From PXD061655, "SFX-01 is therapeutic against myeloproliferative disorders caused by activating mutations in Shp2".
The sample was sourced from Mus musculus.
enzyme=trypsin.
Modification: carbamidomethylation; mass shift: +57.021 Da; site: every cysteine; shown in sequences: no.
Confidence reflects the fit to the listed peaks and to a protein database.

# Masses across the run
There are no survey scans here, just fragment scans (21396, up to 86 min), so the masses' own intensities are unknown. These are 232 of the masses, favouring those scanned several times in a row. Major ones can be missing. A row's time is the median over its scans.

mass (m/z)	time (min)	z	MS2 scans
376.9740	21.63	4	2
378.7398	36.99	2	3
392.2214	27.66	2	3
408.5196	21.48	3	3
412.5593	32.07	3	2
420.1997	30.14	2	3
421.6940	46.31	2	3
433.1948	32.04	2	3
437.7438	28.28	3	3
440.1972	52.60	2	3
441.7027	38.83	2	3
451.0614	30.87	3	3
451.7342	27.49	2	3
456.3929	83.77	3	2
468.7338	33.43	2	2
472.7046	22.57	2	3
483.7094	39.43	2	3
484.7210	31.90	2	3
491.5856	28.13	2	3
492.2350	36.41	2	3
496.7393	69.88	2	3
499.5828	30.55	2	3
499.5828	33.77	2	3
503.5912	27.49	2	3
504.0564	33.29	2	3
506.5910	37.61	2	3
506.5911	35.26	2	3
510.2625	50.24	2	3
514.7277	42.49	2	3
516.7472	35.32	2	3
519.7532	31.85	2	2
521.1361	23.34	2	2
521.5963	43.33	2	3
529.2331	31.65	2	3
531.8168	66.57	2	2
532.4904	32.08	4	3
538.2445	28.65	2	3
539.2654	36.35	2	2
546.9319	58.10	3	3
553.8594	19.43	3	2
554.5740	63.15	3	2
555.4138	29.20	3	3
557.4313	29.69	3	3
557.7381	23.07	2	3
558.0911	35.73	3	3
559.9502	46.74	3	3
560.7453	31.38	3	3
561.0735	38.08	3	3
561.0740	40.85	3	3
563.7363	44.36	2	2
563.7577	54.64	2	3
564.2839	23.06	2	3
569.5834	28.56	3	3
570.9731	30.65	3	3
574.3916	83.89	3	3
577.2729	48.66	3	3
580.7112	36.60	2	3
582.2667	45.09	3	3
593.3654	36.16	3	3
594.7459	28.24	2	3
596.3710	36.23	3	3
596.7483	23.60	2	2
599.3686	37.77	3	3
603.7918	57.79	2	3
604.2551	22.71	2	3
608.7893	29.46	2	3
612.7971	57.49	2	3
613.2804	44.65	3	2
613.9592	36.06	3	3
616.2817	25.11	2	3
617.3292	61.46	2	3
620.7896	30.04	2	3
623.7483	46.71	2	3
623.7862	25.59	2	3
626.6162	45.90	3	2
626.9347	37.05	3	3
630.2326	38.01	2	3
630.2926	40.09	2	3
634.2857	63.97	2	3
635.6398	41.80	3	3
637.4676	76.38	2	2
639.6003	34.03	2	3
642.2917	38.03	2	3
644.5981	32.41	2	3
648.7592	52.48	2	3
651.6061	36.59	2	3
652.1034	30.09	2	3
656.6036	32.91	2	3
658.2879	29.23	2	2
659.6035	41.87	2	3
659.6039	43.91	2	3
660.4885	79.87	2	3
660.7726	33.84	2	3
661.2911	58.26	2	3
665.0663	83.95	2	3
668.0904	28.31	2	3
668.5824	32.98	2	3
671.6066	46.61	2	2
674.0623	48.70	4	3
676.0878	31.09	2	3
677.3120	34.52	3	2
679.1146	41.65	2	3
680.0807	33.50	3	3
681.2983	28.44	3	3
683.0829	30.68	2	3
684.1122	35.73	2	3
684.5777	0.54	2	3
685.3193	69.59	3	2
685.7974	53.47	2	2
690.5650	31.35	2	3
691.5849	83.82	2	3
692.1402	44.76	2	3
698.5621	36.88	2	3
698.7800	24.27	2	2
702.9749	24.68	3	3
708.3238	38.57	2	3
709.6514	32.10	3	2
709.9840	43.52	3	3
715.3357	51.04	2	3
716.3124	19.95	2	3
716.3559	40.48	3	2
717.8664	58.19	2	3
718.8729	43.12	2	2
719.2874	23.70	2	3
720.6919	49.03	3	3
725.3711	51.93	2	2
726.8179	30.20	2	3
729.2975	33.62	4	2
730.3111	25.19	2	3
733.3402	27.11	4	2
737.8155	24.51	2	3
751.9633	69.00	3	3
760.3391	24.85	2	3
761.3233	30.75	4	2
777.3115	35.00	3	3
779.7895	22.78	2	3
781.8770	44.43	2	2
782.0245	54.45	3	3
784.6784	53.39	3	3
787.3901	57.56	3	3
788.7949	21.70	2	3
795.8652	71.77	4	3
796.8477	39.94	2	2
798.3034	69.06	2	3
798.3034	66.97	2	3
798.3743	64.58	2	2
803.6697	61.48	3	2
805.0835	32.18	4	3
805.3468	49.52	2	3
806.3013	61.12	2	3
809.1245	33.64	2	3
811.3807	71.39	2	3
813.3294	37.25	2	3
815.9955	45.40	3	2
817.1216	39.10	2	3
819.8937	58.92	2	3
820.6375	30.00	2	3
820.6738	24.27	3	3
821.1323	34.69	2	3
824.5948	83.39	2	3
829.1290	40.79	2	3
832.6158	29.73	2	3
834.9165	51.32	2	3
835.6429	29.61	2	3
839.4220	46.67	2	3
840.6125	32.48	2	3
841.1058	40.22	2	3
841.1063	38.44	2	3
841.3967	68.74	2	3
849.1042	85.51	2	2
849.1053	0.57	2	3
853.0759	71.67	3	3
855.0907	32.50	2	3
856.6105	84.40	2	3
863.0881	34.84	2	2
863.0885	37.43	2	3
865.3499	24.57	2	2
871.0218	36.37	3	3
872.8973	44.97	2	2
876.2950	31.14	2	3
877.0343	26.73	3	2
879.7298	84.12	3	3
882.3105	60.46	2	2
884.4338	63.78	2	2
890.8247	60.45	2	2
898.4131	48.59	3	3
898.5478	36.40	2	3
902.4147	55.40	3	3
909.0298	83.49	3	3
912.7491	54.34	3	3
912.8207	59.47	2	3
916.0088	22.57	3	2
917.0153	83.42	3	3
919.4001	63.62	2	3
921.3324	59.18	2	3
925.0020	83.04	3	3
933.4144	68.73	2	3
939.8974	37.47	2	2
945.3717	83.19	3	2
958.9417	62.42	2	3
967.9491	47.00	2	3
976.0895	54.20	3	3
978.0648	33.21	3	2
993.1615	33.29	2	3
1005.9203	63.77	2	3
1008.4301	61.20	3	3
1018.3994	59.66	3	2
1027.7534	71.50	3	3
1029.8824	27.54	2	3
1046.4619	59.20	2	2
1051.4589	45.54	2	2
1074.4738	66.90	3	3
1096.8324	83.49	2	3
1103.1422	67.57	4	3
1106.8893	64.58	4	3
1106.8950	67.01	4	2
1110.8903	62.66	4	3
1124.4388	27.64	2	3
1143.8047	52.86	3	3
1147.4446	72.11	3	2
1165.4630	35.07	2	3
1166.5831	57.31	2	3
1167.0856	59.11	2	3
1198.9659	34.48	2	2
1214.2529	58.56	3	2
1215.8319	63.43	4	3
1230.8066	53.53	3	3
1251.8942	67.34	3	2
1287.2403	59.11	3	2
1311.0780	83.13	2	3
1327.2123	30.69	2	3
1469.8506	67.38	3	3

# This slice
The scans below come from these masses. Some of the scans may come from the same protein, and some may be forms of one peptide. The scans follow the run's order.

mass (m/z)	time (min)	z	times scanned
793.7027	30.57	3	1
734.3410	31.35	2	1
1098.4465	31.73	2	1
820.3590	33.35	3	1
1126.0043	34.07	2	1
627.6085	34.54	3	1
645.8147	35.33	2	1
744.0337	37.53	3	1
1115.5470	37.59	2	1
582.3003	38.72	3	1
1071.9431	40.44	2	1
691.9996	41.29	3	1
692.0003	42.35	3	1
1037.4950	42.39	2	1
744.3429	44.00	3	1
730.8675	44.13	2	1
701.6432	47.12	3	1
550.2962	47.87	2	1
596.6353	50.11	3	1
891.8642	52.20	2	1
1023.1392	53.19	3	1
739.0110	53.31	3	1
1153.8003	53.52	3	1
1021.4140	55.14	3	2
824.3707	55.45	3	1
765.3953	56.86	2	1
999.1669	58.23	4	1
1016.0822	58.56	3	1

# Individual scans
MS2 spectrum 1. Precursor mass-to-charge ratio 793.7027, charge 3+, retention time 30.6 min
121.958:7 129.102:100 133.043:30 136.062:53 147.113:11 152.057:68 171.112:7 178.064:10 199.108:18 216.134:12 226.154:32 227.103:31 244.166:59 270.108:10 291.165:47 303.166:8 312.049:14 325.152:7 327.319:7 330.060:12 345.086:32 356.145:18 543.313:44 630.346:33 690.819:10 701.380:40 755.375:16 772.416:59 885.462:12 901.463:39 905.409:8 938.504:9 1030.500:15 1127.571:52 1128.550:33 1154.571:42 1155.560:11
Likeliest peptide: KSSPKEEVAS(ph)EPEEAASPTTPK [probable, 85%]; or KSS(ph)PKEEVASEPEEAASPTTPK [outside chance, 15%]
These differ only in where the modification sits.
Matched peaks, assuming the first:
ion	m/z
y1	147.113
y2	244.166
y5	543.313
y6	630.346
y7	701.380
y8	772.416
y9	901.463
y10	1030.500
y11	1127.571
b2	216.134
b3	303.166
b8	885.462
y1-H2O	129.102
y2-H2O	226.154
b2-NH3	199.108
b9-H2O	938.504
b11-H3PO4	1154.571
int. VA	171.112
int. EP	227.103
int. EPE	356.145

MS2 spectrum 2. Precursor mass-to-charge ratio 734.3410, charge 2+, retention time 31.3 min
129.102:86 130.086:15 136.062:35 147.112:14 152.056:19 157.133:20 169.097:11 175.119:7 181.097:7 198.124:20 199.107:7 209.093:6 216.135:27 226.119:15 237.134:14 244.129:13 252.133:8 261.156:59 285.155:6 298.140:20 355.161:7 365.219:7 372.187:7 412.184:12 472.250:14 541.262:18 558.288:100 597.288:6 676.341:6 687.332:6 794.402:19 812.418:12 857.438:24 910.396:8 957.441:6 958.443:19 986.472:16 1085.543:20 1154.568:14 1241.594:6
Likeliest peptide: KSS(ph)VEGLEPAENK [secure, 98%]
Matched peaks:
ion	m/z
y1	147.112
y2	261.156
y5	558.288
y6	687.332
y8	857.438
y9	986.472
y10	1085.543
b2	216.135
b8	910.396
y1-H2O	129.102
y1-NH3	130.086
y2-NH3	244.129
y3-H2O	372.187
y5-NH3	541.262
y11-H3PO4	1154.568
y12-H3PO4	1241.594
b2-H2O	198.124
b2-NH3	199.107
b3-H3PO4	285.155
b8-H3PO4	812.418
int. PA	169.097
int. EPA	298.140
int. PAEN	412.184

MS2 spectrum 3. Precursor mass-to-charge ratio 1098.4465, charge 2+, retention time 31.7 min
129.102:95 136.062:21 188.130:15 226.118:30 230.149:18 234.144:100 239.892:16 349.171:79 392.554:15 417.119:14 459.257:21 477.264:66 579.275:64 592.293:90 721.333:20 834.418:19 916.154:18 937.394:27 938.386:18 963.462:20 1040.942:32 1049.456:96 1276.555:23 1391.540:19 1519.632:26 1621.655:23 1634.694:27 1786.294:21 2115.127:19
Likeliest peptide: KTSFDENDS(ph)EELEDKDSK [secure, 99%]
Matched peaks:
ion	m/z
y2	234.144
y3	349.171
y4	477.264
y5	592.293
y6	721.333
y7	834.418
y8	963.462
b2	230.149
b5	579.275
b8	937.394
y1-H2O	129.102
y4-H2O	459.257
y11-H3PO4	1276.555
y13-H3PO4	1519.632
b14-H3PO4	1621.655
precursor-H3PO4(2+)	1049.456

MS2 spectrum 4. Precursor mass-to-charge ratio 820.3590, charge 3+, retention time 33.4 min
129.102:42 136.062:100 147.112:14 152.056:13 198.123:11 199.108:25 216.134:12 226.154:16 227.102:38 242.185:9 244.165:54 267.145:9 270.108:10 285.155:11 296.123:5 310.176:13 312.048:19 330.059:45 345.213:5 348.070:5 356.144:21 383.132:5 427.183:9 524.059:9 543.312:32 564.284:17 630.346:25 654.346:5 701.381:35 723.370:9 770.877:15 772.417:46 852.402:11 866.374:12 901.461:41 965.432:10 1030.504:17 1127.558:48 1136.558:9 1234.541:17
Compared with scan 1, the neutral mass is about 79.97 Da heavier. The peaks in common include that scan's y2, y5, y6, y7, y8, y9, y10 and y11. Shifted by that mass: that scan's b3 to 383.132, b8 to 965.432.
Likeliest peptide: KSS(ph)PKEEVAS(ph)EPEEAASPTTPK [probable, 95%]
Matched peaks:
ion	m/z
y1	147.112
y2	244.165
y3	345.213
y5	543.312
y6	630.346
y7	701.381
y8	772.417
y9	901.461
y10	1030.504
y11	1127.558
y11(2+)	564.284
b2	216.134
b3	383.132
b8	965.432
y1-H2O	129.102
y2-H2O	226.154
b2-H2O	198.123
b2-NH3	199.108
b3-H3PO4	285.155
b11-H3PO4	1234.541
int. EP	227.102
int. EPE	356.144
int. PEEA	427.183
int. PKEEVA	654.346

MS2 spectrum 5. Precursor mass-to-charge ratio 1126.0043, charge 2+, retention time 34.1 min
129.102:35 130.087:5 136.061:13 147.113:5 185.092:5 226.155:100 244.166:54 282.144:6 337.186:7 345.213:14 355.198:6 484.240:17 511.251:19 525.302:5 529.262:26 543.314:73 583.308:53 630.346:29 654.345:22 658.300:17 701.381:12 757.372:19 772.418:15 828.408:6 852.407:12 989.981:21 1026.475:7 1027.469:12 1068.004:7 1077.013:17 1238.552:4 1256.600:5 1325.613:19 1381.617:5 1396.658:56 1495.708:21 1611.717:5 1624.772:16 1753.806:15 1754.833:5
Compared with scan 1, the neutral mass is about 128.09 Da lighter. Recurring here: scan 1's y1, y2, y5, y6, y7 and y8. Shifted by that mass: scan 1's b8 to 757.372 (b7 here).
Likeliest peptide: SSPKEEVAS(ph)EPEEAASPTTPK [secure, 99%]
Matched peaks:
ion	m/z
y1	147.113
y2	244.166
y3	345.213
y5	543.314
y6	630.346
y7	701.381
y8	772.418
y12	1256.600
b5	529.262
b6	658.300
b7	757.372
b8	828.408
y1-H2O	129.102
y1-NH3	130.087
y2-H2O	226.155
y5-H2O	525.302
y13-H3PO4	1325.613
y14-H3PO4	1396.658
y16-H3PO4	1624.772
y17-H3PO4	1753.806
y19-H3PO4(2+)	989.981
b5-H2O	511.251
b10-H3PO4	1026.475
b13-H3PO4	1381.617
precursor-H3PO4(2+)	1077.013
int. SP	185.092
int. PKE-H2O	337.186
int. PKE	355.198
int. PKEE	484.240
int. PKEEV	583.308
int. PKEEVA	654.345

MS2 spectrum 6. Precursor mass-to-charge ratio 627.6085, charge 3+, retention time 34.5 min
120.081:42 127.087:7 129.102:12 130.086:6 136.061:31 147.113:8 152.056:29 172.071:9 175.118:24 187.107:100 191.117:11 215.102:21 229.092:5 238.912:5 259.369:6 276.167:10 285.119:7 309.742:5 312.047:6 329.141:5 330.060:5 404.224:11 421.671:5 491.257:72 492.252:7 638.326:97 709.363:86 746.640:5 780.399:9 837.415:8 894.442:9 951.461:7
Likeliest peptide: DVGGNN(deam)GGSGNGGGAAFSQTR [uncertain, 40%]; or DVGGNNGGSGN(deam)GGGAAFSQTR [uncertain, 40%]; or DVGGN(deam)NGGSGNGGGAAFSQTR [outside chance, 5%]
Matched peaks, assuming the first:
ion	m/z
y1	175.118
y2	276.167
y3	404.224
y4	491.257
y5	638.326
y6	709.363
y7	780.399
y8	837.415
y9	894.442
y10	951.461
b2	215.102
a2	187.107
int. GN	172.071
int. GGN	229.092
immonium F	120.081

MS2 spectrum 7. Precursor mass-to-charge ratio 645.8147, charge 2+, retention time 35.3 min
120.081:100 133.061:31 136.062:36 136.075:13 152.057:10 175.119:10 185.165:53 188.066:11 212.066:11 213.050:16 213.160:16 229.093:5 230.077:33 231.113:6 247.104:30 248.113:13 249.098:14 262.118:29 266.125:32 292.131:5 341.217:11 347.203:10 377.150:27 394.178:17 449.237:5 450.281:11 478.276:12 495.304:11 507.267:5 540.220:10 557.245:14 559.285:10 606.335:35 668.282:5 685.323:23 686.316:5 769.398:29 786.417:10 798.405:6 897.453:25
Likeliest peptide: VIQHQYQFNN [secure, 99%]
Matched peaks:
ion	m/z
y1	133.061
y2	247.104
b2	213.160
b3	341.217
b4	478.276
b5	606.335
b6	769.398
b7	897.453
b7(2+)	449.237
y2-H2O	229.093
y2-NH3	230.077
y3-NH3	377.150
a2	185.165
a4	450.281
int. FN	262.118
int. QH	266.125
int. QY	292.131
int. IQHQ	507.267
int. QHQY	557.245
immonium F	120.081
immonium Y	136.075

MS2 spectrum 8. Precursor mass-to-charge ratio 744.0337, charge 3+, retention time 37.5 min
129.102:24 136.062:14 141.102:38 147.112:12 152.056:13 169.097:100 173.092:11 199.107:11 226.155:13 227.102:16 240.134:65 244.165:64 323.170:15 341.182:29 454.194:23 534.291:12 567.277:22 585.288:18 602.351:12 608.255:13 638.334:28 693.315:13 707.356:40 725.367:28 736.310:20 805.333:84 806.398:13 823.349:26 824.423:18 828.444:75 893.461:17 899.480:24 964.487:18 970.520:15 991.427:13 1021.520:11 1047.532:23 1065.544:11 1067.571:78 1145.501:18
Likeliest peptide: RAAS(ph)AAGASPAATPAAPESGTIPK [secure, 99%]
Matched peaks:
ion	m/z
y1	147.112
y2	244.165
y6	602.351
y8	828.444
y9	899.480
y10	970.520
y11	1067.571
y11(2+)	534.291
b6	608.255
b8	736.310
b9	823.349
b11	991.427
y1-H2O	129.102
y2-H2O	226.155
b8-H3PO4	638.334
b9-H3PO4	725.367
b9-H2O	805.333
b11-H3PO4	893.461
b12-H3PO4	964.487
b13-H3PO4	1065.544
b13-H2O	1145.501
b16-NH3(2+)	693.315
int. PA-CO	141.102
int. PA	169.097
int. AT	173.092
int. TP	199.107
int. PE	227.102
int. PAA	240.134
int. PAAT	341.182
int. PESGTI	585.288

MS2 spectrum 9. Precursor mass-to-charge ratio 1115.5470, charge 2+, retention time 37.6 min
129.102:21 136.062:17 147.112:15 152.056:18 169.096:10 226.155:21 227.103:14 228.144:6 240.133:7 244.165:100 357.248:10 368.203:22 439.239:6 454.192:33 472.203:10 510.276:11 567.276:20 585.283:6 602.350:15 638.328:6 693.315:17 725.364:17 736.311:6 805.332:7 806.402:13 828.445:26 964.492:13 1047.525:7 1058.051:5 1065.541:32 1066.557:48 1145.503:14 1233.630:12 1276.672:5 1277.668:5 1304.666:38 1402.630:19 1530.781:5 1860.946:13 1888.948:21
Same neutral mass as scan 8, in a different charge state and at about the same time. The peaks in common include scan 8's b8, y1, y2, y6 and y8.
Likeliest peptide: RAAS(ph)AAGASPAATPAAPESGTIPK [secure, 99%]
Matched peaks:
ion	m/z
y1	147.112
y2	244.165
y3	357.248
y6	602.350
y8	828.445
b2	228.144
b8	736.311
y1-H2O	129.102
y2-H2O	226.155
b4-H3PO4	368.203
b5-H3PO4	439.239
b6-H3PO4	510.276
b9-H3PO4	725.364
b9-H2O	805.332
b12-H3PO4	964.492
b13-H3PO4	1065.541
b13-H2O	1145.503
b15-H3PO4	1233.630
b16-H3PO4	1304.666
b16-NH3(2+)	693.315
b22-H3PO4	1888.948
precursor-H3PO4(2+)	1066.557
int. PA	169.096
int. PE	227.103
int. PAA	240.133
int. PESGT	472.203
int. PESGTI	585.283

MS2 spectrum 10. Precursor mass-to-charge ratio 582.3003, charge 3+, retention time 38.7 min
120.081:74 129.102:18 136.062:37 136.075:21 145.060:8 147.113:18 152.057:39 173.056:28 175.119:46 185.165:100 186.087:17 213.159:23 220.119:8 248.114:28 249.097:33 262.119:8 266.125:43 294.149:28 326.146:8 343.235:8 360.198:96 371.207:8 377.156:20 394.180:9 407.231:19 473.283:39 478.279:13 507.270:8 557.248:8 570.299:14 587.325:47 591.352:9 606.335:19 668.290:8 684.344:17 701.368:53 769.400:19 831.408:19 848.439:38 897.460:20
Compared with scan 7, this peptide measures about 454.26 Da heavier. Shared peaks include that scan's b2, b4, b5, b6 and b7. Moved by the same mass: scan 7's y1 to 587.325 (y5 here), y2 to 701.368 (y6 here).
Likeliest peptide: VIQHQYQFNNLGQR [secure, 99%]
Matched peaks:
ion	m/z
y1	175.119
y3	360.198
y4	473.283
y5	587.325
y6	701.368
y7	848.439
b2	213.159
b4	478.279
b5	606.335
b6	769.400
b7	897.460
y5-NH3	570.299
y6-NH3	684.344
y7-NH3	831.408
a2	185.165
int. GQ	186.087
int. FN	262.119
int. QH	266.125
int. QHQ	394.180
int. IQHQ	507.270
int. QHQY	557.248
immonium F	120.081
immonium Y	136.075

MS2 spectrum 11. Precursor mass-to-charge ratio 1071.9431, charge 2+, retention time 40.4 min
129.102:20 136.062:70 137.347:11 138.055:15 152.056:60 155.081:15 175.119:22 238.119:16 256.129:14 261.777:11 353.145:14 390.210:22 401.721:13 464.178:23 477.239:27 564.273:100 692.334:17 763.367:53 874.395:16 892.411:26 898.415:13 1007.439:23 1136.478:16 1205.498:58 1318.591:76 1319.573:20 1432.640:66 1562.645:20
Likeliest peptide: LDGPTENIS(ph)EDEAQSSSQR [secure, 99%]
Matched peaks:
ion	m/z
y1	175.119
y3	390.210
y4	477.239
y5	564.273
y6	692.334
y7	763.367
y8	892.411
y9	1007.439
y10	1136.478
y8-H2O	874.395
y11-H3PO4	1205.498
y12-H3PO4	1318.591
y13-H3PO4	1432.640
int. GP	155.081
int. GPT-H2O	238.119
int. GPT	256.129

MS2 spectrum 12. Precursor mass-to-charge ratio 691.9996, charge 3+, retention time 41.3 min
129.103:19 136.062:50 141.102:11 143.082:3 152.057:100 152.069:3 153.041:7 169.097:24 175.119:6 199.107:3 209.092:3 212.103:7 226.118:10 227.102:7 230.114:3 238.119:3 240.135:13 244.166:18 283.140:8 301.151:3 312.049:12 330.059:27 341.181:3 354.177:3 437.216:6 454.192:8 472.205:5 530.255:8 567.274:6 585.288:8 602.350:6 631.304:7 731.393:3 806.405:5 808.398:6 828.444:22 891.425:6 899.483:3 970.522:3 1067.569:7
Against scan 8, the neutral mass is about 156.10 Da lighter. The peaks in common include that scan's y2, y6, y8, y9, y10 and y11.
Likeliest peptide: AASAAGAS(ph)PAATPAAPESGTIPK [favoured, 80%]; or AASAAGASPAAT(ph)PAAPESGTIPK [outside chance, 15%]
These differ only in where the modification sits.
Matched peaks, assuming the first:
ion	m/z
y2	244.166
y6	602.350
y7	731.393
y8	828.444
y9	899.483
y10	970.522
y11	1067.569
b2	143.082
b3	230.114
b4	301.151
y1-H2O	129.103
b3-H2O	212.103
b4-H2O	283.140
b5-H2O	354.177
b11-H3PO4	808.398
int. PAA	240.135
int. PAAT	341.181
int. PESGT	472.205
int. PESGTI	585.288

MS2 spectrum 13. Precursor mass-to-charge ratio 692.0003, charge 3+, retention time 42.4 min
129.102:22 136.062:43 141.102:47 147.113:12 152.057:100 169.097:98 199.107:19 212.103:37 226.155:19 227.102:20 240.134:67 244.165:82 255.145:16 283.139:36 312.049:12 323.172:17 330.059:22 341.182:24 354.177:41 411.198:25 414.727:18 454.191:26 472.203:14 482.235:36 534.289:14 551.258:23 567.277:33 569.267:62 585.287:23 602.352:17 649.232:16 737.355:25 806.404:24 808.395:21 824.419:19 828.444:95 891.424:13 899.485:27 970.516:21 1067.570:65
Against scan 8, the neutral mass is about 156.10 Da lighter. Recurring here: scan 8's y1, y2, y6, y8, y9, y10, y11 and y11(2+).
Likeliest peptide: AAS(ph)AAGASPAATPAAPESGTIPK [probable, 95%]
Matched peaks:
ion	m/z
y1	147.113
y2	244.165
y6	602.352
y8	828.444
y8(2+)	414.727
y9	899.485
y10	970.516
y11	1067.570
y11(2+)	534.289
y1-H2O	129.102
y2-H2O	226.155
b3-H3PO4	212.103
b4-H3PO4	283.139
b5-H3PO4	354.177
b6-H3PO4	411.198
b7-H3PO4	482.235
b8-H3PO4	569.267
b8-H2O	649.232
b10-H3PO4	737.355
b11-H3PO4	808.395
int. PA-CO	141.102
int. PA	169.097
int. TP	199.107
int. PE	227.102
int. PAA	240.134
int. PAAT	341.182
int. PESGT	472.203
int. PESGTI	585.287

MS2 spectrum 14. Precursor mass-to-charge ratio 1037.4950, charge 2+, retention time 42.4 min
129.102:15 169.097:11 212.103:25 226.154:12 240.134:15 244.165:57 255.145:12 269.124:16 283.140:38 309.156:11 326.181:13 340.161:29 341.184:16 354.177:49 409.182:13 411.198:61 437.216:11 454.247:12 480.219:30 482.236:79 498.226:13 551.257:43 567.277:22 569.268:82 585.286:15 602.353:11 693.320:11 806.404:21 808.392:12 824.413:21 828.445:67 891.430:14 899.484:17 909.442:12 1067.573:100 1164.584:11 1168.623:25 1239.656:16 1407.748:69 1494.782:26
Same neutral mass as scan 13, in a different charge state and at about the same time. The peaks in common include that scan's y2, y6, y8, y9 and y11.
Likeliest peptide: AAS(ph)AAGASPAATPAAPESGTIPK [secure, 98%]
Matched peaks:
ion	m/z
y2	244.165
y6	602.353
y8	828.445
y9	899.484
y11	1067.573
y12	1168.623
y13	1239.656
y15	1407.748
y16	1494.782
y1-H2O	129.102
y2-H2O	226.154
b3-H3PO4	212.103
b4-H3PO4	283.140
b5-H3PO4	354.177
b6-H3PO4	411.198
b7-H3PO4	482.236
b8-H3PO4	569.268
b11-H3PO4	808.392
b12-H3PO4	909.442
int. PA	169.097
int. PAA	240.134
int. PAAT	341.184
int. PESGTI	585.286

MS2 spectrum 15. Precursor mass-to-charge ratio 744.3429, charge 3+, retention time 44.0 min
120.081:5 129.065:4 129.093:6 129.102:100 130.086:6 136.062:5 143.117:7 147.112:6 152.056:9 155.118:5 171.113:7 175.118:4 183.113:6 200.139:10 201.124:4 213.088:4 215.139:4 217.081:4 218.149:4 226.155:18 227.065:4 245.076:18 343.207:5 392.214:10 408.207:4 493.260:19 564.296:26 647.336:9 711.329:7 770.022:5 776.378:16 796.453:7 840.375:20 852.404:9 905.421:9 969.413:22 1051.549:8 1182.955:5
Likeliest peptide: KAPKEELAS(ph)DLEEM(ox)ATSSAK [secure, 99%]
Matched peaks:
ion	m/z
y1	147.112
y2	218.149
y4	392.214
y5	493.260
y6	564.296
y7	711.329
y8	840.375
y9	969.413
b2	200.139
b7	796.453
y1-H2O	129.102
y1-NH3	130.086
y2-NH3	201.124
y8-CH4SO	776.378
y9-CH4SO	905.421
b2-NH3	183.113
b10-H3PO4	1051.549
b12-H3PO4(2+)	647.336

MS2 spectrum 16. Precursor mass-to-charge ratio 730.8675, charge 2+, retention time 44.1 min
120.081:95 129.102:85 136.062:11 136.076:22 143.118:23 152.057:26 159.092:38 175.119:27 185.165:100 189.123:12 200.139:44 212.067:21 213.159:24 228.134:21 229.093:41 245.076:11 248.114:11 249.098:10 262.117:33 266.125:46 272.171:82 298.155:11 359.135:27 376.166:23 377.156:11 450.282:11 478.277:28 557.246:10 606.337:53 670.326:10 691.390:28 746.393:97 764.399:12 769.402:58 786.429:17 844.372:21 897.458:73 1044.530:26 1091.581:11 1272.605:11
Relative to scan 7, this peptide measures about 170.11 Da heavier. Shared peaks include scan 7's b2, b4, b5, b6 and b7.
Likeliest peptide: VIQHQYQFNNLG [secure, 99%]
Matched peaks:
ion	m/z
y2	189.123
b2	213.159
b4	478.277
b5	606.337
b6	769.402
b7	897.458
b8	1044.530
b10	1272.605
a2	185.165
a4	450.282
int. QHQY	557.246
immonium F	120.081
immonium Y	136.076

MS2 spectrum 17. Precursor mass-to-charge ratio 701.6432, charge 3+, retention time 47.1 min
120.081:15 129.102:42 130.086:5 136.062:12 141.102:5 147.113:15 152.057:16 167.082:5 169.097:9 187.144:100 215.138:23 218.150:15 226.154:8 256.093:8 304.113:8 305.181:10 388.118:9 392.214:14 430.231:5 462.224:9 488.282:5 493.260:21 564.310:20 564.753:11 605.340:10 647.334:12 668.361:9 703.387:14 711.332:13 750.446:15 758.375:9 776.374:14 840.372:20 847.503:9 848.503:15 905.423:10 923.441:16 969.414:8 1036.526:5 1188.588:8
Compared with scan 15, the neutral mass is about 128.10 Da lighter. Shared peaks include that scan's y1, y2, y4, y5, y7, y8 and y9. Moved by the same mass: that scan's b7 to 668.361 (b6 here).
Likeliest peptide: APKEELAS(ph)DLEEM(ox)ATSSAK [secure, 99%]
Matched peaks:
ion	m/z
y1	147.113
y2	218.150
y3	305.181
y4	392.214
y5	493.260
y7	711.332
y8	840.372
y9	969.414
b2	169.097
b6	668.361
y1-H2O	129.102
y1-NH3	130.086
y7-CH4SO	647.334
y8-CH4SO	776.374
y9-CH4SO	905.423
b9-H3PO4	923.441
b9-H3PO4(2+)	462.224
b10-H3PO4	1036.526
a2	141.102

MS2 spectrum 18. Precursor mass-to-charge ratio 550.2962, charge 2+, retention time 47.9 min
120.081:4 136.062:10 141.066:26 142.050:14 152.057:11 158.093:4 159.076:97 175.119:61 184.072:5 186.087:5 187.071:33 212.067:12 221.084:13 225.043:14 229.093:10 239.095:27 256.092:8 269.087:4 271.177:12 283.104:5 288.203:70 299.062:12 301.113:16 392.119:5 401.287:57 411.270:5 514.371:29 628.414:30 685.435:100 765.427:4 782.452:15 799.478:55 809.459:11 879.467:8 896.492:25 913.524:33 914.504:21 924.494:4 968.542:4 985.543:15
Likeliest peptide: NAN(deam)NGNLLLR [uncertain, 60%]; or N(deam)ANNGNLLLR [uncertain, 40%]
These differ only in where the modification sits.
Matched peaks, assuming the first:
ion	m/z
y1	175.119
y2	288.203
y3	401.287
y4	514.371
y5	628.414
y6	685.435
y7	799.478
y8	914.504
y9	985.543
b2	186.087
b3	301.113
y2-NH3	271.177
y7-NH3	782.452
b3-H2O	283.104
a2	158.093
int. AN(deam)-CO	159.076
int. AN(deam)	187.071

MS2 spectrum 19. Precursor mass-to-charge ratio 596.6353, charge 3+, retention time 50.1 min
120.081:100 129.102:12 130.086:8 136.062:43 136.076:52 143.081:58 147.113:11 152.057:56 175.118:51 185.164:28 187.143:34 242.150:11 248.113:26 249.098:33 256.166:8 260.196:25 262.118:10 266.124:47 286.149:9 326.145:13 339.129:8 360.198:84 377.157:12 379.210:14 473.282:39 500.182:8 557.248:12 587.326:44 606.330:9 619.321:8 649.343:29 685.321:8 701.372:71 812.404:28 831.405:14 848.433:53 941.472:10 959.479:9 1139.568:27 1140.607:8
Against scan 10, the neutral mass is about 43.01 Da heavier. The peaks in common include that scan's y1, y3, y4, y5, y6 and y7. Moved by the same mass: scan 10's b2 to 256.166, b5 to 649.343, b6 to 812.404.
Likeliest peptide: (carb)-VIQHQYQFNNLGQR [probable, 85%]; or something else [outside chance, 15%]
Matched peaks:
ion	m/z
y1	175.118
y3	360.198
y4	473.282
y5	587.326
y6	701.372
y7	848.433
y9	1139.568
b1	143.081
b2	256.166
b5	649.343
b6	812.404
y2-NH3	286.149
y7-NH3	831.405
y8-NH3	959.479
int. IQ	242.150
int. FN	262.118
int. QH	266.124
int. IQH	379.210
int. QHQY	557.248
immonium F	120.081
immonium Y	136.076

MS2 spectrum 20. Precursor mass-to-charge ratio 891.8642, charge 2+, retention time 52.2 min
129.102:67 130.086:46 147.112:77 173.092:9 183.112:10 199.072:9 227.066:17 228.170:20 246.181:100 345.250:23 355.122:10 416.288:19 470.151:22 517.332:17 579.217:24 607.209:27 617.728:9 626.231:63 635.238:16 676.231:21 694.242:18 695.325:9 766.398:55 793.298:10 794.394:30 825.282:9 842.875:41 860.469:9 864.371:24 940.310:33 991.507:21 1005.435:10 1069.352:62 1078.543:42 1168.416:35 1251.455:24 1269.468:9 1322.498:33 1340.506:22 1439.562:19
Likeliest peptide: (ac)-S(ph)DQDHSMDEVTAVVK [secure, 99%]
Matched peaks:
ion	m/z
y1	147.112
y2	246.181
y3	345.250
y4	416.288
y5	517.332
y8	860.469
y9	991.507
y10	1078.543
y1-H2O	129.102
y1-NH3	130.086
y2-H2O	228.170
b2-H3PO4	227.066
b3-H3PO4	355.122
b4-H3PO4	470.151
b5-H3PO4	607.209
b6-H3PO4	694.242
b7-H3PO4	825.282
b8-H3PO4	940.310
b9-H3PO4	1069.352
b10-H3PO4	1168.416
b11-H3PO4	1269.468
b11-H3PO4(2+)	635.238
b12-H3PO4	1340.506
b13-H3PO4	1439.562
precursor-H3PO4(2+)	842.875
int. TA	173.092

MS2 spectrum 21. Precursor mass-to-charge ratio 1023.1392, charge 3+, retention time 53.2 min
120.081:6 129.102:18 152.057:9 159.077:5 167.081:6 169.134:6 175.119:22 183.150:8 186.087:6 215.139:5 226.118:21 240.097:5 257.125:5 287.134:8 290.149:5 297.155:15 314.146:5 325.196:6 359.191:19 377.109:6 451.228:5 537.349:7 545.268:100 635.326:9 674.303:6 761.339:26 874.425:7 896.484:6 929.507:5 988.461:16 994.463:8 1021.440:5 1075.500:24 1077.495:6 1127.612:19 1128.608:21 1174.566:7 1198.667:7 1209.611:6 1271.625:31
Likeliest peptide: RVS(ph)LVTEEAGGQITCDPVSNLSEPSADR [secure, 98%]
Matched peaks:
ion	m/z
y1	175.119
y2	290.149
y5	545.268
y6	674.303
y7	761.339
y8	874.425
y9	988.461
y10	1075.500
y11	1174.566
y12	1271.625
b5	635.326
b8	994.463
b2-NH3(2+)	120.081
b3-H3PO4	325.196
b5-H3PO4	537.349
b8-H3PO4	896.484
b12-H3PO4	1209.611
int. SA	159.077
int. GQ	186.087
int. IT	215.139
int. AGGQ	314.146

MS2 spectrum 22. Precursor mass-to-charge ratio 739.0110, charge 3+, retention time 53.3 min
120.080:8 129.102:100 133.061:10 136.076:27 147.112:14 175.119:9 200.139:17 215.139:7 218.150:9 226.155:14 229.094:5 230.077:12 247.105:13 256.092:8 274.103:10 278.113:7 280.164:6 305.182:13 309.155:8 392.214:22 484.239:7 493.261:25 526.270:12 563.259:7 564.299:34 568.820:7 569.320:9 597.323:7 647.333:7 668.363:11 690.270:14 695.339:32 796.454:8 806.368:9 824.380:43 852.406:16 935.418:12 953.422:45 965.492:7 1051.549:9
Relative to scan 15, the neutral mass is about 16.00 Da lighter. Recurring here: scan 15's b2, b7, y1, y2, y4, y5 and y6. Moved by the same mass: that scan's y7 to 695.339, y8 to 824.380, y9 to 953.422.
Likeliest peptide: KAPKEELAS(ph)DLEEMATSSAK [secure, 99%]
Matched peaks:
ion	m/z
y1	147.112
y2	218.150
y3	305.182
y4	392.214
y5	493.261
y6	564.299
y7	695.339
y8	824.380
y9	953.422
b2	200.139
b7	796.454
y1-H2O	129.102
y8-H2O	806.368
y9-H2O	935.418
b3-NH3	280.164
b10-H3PO4	1051.549
b10-H3PO4(2+)	526.270
b12-H3PO4(2+)	647.333
int. PK	226.155
int. PKEE	484.239
int. PKEEL	597.323
int. PKEELA	668.363

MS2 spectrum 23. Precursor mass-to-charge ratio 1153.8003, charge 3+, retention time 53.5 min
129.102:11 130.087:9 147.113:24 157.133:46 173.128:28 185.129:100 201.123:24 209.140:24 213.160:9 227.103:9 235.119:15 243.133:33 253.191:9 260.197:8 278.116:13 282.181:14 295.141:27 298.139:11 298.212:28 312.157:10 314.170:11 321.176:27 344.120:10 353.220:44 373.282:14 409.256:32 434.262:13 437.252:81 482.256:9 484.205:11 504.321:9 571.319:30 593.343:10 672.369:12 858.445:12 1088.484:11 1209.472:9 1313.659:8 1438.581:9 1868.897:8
Likeliest peptide: IALESVGQPEEQM(ox)ESGNCS(ph)GGDDDWTHLSSK [uncertain, 40%]; or IALESVGQPEEQM(ox)ES(ph)GNCSGGDDDWTHLSSK [outside chance, 25%]; or IALES(ph)VGQPEEQM(ox)ESGNCSGGDDDWTHLSSK [outside chance, 25%]
These differ only in where the modification sits.
Matched peaks, assuming the first:
ion	m/z
y1	147.113
y3	321.176
y4	434.262
y5	571.319
y6	672.369
y7	858.445
b2	185.129
b3	298.212
y1-H2O	129.102
y1-NH3	130.087
a2	157.133
int. ALE	314.170
int. QPEE	484.205

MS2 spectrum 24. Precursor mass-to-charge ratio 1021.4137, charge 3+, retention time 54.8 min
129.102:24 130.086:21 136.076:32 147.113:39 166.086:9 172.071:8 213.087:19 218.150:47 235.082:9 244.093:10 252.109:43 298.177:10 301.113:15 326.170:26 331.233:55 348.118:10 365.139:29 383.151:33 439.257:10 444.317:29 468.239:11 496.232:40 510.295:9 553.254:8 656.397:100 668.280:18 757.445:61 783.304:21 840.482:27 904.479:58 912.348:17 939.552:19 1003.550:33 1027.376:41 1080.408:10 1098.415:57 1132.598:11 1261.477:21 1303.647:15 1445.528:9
Likeliest peptide: HNMIGDDEDAYSDS(ph)EGNEVM(ox)TPDILAK [uncertain, 55%]; or HNMIGDDEDAYS(ph)DSEGNEVM(ox)TPDILAK [uncertain, 45%]
These differ only in where the modification sits.
Matched peaks, assuming the first:
ion	m/z
y1	147.113
y2	218.150
y3	331.233
y4	444.317
y6	656.397
y7	757.445
y8	904.479
y9	1003.550
y10	1132.598
y12	1303.647
b2	252.109
b3	383.151
b4	496.232
b5	553.254
b6	668.280
b7	783.304
b8	912.348
b9	1027.376
b10	1098.415
b11	1261.477
y1-H2O	129.102
y1-NH3	130.086
y8-CH4SO	840.482
y9-CH4SO	939.552
b2-NH3	235.082
b3-H2O	365.139
b10-H2O	1080.408
b13-H2O	1445.528
a4	468.239
int. GN	172.071
int. PD	213.087
int. NE	244.093
int. EGN	301.113
int. PDI	326.170
int. PDIL	439.257
int. PDILA	510.295
immonium Y	136.076

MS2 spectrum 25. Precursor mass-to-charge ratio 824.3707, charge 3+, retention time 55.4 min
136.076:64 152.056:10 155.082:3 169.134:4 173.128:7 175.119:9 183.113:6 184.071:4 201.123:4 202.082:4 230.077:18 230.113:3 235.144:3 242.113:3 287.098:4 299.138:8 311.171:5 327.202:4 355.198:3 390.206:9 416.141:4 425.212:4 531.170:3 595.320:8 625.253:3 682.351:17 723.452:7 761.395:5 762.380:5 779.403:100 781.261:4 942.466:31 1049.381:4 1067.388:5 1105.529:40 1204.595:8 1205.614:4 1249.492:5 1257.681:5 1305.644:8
Likeliest peptide: NDGEDSYGTQVTVYYPSGLSYR [secure, 99%]
Matched peaks:
ion	m/z
y1	175.119
y3	425.212
y5	595.320
y6	682.351
y7	779.403
y7(2+)	390.206
y8	942.466
y9	1105.529
y10	1204.595
y11	1305.644
b2	230.077
b3	287.098
b4	416.141
b5	531.170
b7	781.261
b10	1067.388
y7-H2O	761.395
y7-NH3	762.380
b10-H2O	1049.381
b12-H2O	1249.492
a2	202.082
int. VT-CO	173.128
int. VT-H2O	183.113
int. VT	201.123
int. TQ	230.113
int. PSG	242.113
int. PSGL	355.198
immonium Y	136.076

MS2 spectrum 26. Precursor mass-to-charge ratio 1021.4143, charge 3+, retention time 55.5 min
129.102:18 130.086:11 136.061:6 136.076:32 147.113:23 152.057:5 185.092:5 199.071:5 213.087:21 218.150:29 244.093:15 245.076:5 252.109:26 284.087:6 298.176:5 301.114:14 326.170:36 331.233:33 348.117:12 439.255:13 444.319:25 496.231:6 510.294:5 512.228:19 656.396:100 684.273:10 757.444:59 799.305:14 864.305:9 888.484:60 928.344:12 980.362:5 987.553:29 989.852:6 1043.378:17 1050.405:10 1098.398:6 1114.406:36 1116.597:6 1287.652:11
Likeliest peptide: HNM(ox)IGDDEDAYS(ph)DSEGNEVMTPDILAK [uncertain, 50%]; or HNM(ox)IGDDEDAYSDS(ph)EGNEVMTPDILAK [uncertain, 45%]
These differ only in where the modification sits.
Matched peaks, assuming the first:
ion	m/z
y1	147.113
y2	218.150
y3	331.233
y4	444.319
y6	656.396
y7	757.444
y8	888.484
y9	987.553
y10	1116.597
y12	1287.652
b2	252.109
b4	512.228
b6	684.273
b7	799.305
b8	928.344
b9	1043.378
b10	1114.406
y1-H2O	129.102
y1-NH3	130.086
b10-CH4SO	1050.405
int. PD-CO	185.092
int. PD	213.087
int. NE	244.093
int. DE	245.076
int. EGN	301.114
int. PDI	326.170
int. PDIL	439.255
int. PDILA	510.294
immonium Y	136.076

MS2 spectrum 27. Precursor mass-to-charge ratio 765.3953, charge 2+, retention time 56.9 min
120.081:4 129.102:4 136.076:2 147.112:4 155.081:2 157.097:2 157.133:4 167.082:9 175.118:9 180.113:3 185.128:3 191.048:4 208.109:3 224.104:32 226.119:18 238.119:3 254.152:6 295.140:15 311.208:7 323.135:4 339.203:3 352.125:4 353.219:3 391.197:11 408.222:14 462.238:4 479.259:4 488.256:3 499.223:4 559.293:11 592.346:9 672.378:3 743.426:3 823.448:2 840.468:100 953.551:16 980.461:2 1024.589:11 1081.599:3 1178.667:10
Likeliest peptide: ALS(ph)PGALPALAAQNR [secure, 99%]
Matched peaks:
ion	m/z
y1	175.118
y4	488.256
y5	559.293
y6	672.378
y8	840.468
y9	953.551
y10	1024.589
y11	1081.599
y12	1178.667
b2	185.128
b3	352.125
y8-NH3	823.448
b3-H3PO4	254.152
b5-H3PO4	408.222
b6-H3PO4	479.259
b7-H3PO4	592.346
a2	157.133
int. PG	155.081
int. PGA	226.119
int. PGAL	339.203
int. ALPA	353.219

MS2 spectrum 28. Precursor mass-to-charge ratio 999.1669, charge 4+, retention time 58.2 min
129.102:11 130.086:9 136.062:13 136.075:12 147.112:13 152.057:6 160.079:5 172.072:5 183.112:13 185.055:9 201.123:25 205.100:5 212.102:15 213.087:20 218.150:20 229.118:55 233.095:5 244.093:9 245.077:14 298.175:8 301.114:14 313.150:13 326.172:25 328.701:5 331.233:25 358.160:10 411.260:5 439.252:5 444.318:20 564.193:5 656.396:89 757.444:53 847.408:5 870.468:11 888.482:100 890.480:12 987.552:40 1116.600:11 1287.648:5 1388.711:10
Likeliest peptide: IDEPNT(ph)PYHNM(ox)IGDDEDAYSDSEGNEVMTPDILAK via the M+2 peak [favoured, 65%]; or IDEPNTPYHNM(ox)IGDDEDAYS(ph)DSEGNEVMTPDILAK via the M+2 peak [outside chance, 15%]; or IDEPNTPYHNM(ox)IGDDEDAYSDS(ph)EGNEVMTPDILAK via the M+2 peak [outside chance, 10%]
These differ only in where the modification sits.
Matched peaks, assuming the first:
ion	m/z
y1	147.112
y2	218.150
y3	331.233
y4	444.318
y6	656.396
y6(2+)	328.701
y7	757.444
y8	888.482
y9	987.552
y10	1116.600
y12	1287.648
b2	229.118
b3	358.160
y1-H2O	129.102
y1-NH3	130.086
y8-H2O	870.468
a2	201.123
int. GN	172.072
int. MT-CO	205.100
int. PN	212.102
int. PD	213.087
int. MT	233.095
int. NE	244.093
int. DE	245.077
int. EGN	301.114
int. PDI	326.172
int. PDIL	439.252
immonium Y	136.075

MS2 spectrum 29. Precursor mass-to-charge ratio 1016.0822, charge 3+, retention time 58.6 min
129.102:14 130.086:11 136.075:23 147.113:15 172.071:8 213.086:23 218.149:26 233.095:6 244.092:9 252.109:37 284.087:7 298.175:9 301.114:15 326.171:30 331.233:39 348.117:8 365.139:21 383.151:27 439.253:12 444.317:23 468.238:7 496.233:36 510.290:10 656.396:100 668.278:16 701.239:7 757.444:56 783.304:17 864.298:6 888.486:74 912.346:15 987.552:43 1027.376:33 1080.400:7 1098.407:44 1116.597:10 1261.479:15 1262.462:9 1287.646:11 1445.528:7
Likeliest peptide: HNMIGDDEDAYSDS(ph)EGNEVMTPDILAK [uncertain, 60%]; or HNMIGDDEDAYS(ph)DSEGNEVMTPDILAK [outside chance, 35%]
These differ only in where the modification sits.
Matched peaks, assuming the first:
ion	m/z
y1	147.113
y2	218.149
y3	331.233
y4	444.317
y6	656.396
y7	757.444
y8	888.486
y9	987.552
y10	1116.597
b2	252.109
b3	383.151
b4	496.233
b6	668.278
b7	783.304
b8	912.346
b9	1027.376
b10	1098.407
b11	1261.479
y1-H2O	129.102
y1-NH3	130.086
b3-H2O	365.139
b10-H2O	1080.400
b13-H2O	1445.528
a4	468.238
int. GN	172.071
int. PD	213.086
int. MT	233.095
int. NE	244.092
int. EGN	301.114
int. PDI	326.171
int. PDIL	439.253
int. PDILA	510.290
immonium Y	136.075

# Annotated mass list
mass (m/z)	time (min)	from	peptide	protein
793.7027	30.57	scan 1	KSSPKEEVAS(ph)EPEEAASPTTPK (site uncertain)	Nop56
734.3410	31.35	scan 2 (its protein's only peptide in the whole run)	KSS(ph)VEGLEPAENK	Srp14 (rests on one peptide)
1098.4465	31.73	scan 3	KTSFDENDS(ph)EELEDKDSK	Eif5b
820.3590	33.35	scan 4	KSS(ph)PKEEVAS(ph)EPEEAASPTTPK	Nop56
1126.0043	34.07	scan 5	SSPKEEVAS(ph)EPEEAASPTTPK	Nop56
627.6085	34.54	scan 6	DVGGNN(deam)GGSGNGGGAAFSQTR (uncertain)	Sp1
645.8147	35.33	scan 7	VIQHQYQFNN	Itgam
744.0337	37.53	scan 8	RAAS(ph)AAGASPAATPAAPESGTIPK	Agps
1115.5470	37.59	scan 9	RAAS(ph)AAGASPAATPAAPESGTIPK	Agps
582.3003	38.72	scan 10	VIQHQYQFNNLGQR	Itgam
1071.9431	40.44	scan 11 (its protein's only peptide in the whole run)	LDGPTENIS(ph)EDEAQSSSQR	Larp1b (rests on one peptide)
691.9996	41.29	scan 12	AASAAGAS(ph)PAATPAAPESGTIPK (site uncertain)	Agps
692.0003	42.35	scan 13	AAS(ph)AAGASPAATPAAPESGTIPK	Agps
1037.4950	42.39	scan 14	AAS(ph)AAGASPAATPAAPESGTIPK	Agps
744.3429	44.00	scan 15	KAPKEELAS(ph)DLEEM(ox)ATSSAK	Nop56
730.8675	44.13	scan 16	VIQHQYQFNNLG	Itgam
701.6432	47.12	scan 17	APKEELAS(ph)DLEEM(ox)ATSSAK	Nop56
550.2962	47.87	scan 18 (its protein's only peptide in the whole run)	NAN(deam)NGNLLLR (site uncertain)	Ssb (rests on one peptide)
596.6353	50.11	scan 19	(carb)-VIQHQYQFNNLGQR	Itgam
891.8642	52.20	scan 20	(ac)-S(ph)DQDHSMDEVTAVVK	Sp1
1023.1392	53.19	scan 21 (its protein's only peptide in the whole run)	RVS(ph)LVTEEAGGQITCDPVSNLSEPSADR	Hps5 (rests on one peptide)
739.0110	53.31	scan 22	KAPKEELAS(ph)DLEEMATSSAK	Nop56
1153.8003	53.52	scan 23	IALESVGQPEEQM(ox)ESGNCS(ph)GGDDDWTHLSSK (site uncertain)	Sqstm1
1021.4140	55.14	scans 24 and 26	HNMIGDDEDAYSDS(ph)EGNEVM(ox)TPDILAK (site uncertain)	Ppp1r2
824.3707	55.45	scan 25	NDGEDSYGTQVTVYYPSGLSYR	Itgam
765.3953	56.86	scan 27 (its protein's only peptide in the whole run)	ALS(ph)PGALPALAAQNR	Zfp831 (rests on one peptide)
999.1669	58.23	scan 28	IDEPNT(ph)PYHNM(ox)IGDDEDAYSDSEGNEVMTPDILAK via the M+2 peak (site uncertain)	Ppp1r2
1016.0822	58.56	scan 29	HNMIGDDEDAYSDS(ph)EGNEVMTPDILAK (site uncertain)	Ppp1r2

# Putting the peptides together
- Scans 1, 4, 5, 15, 17 and 22: 4 peptides of Nucleolar protein 56 (Nop56, Q9D6Z1). These scans cover residues 505-524 and 527-548 of its 580 residues.
- Scans 6 and 20: 2 peptides of Transcription factor Sp1 (Sp1, O89090). These scans cover residues 2-16 and 20-40 of its 784 residues.
- Scans 7, 10, 16, 19 and 25: 4 peptides of Integrin alpha-M (Itgam, P05555). These scans cover residues 808-829 and 951-964 of its 1153 residues.
- Scans 8, 9, 12, 13 and 14: 2 peptides of Alkyldihydroxyacetonephosphate synthase, peroxisomal (Agps, Q8C0I1). These scans cover residues 49-72 of its 645 residues.
- Scans 24, 26, 28 and 29: 2 peptides of Protein phosphatase inhibitor 2 (Ppp1r2, Q9DCL8). These scans cover residues 69-103 of its 206 residues.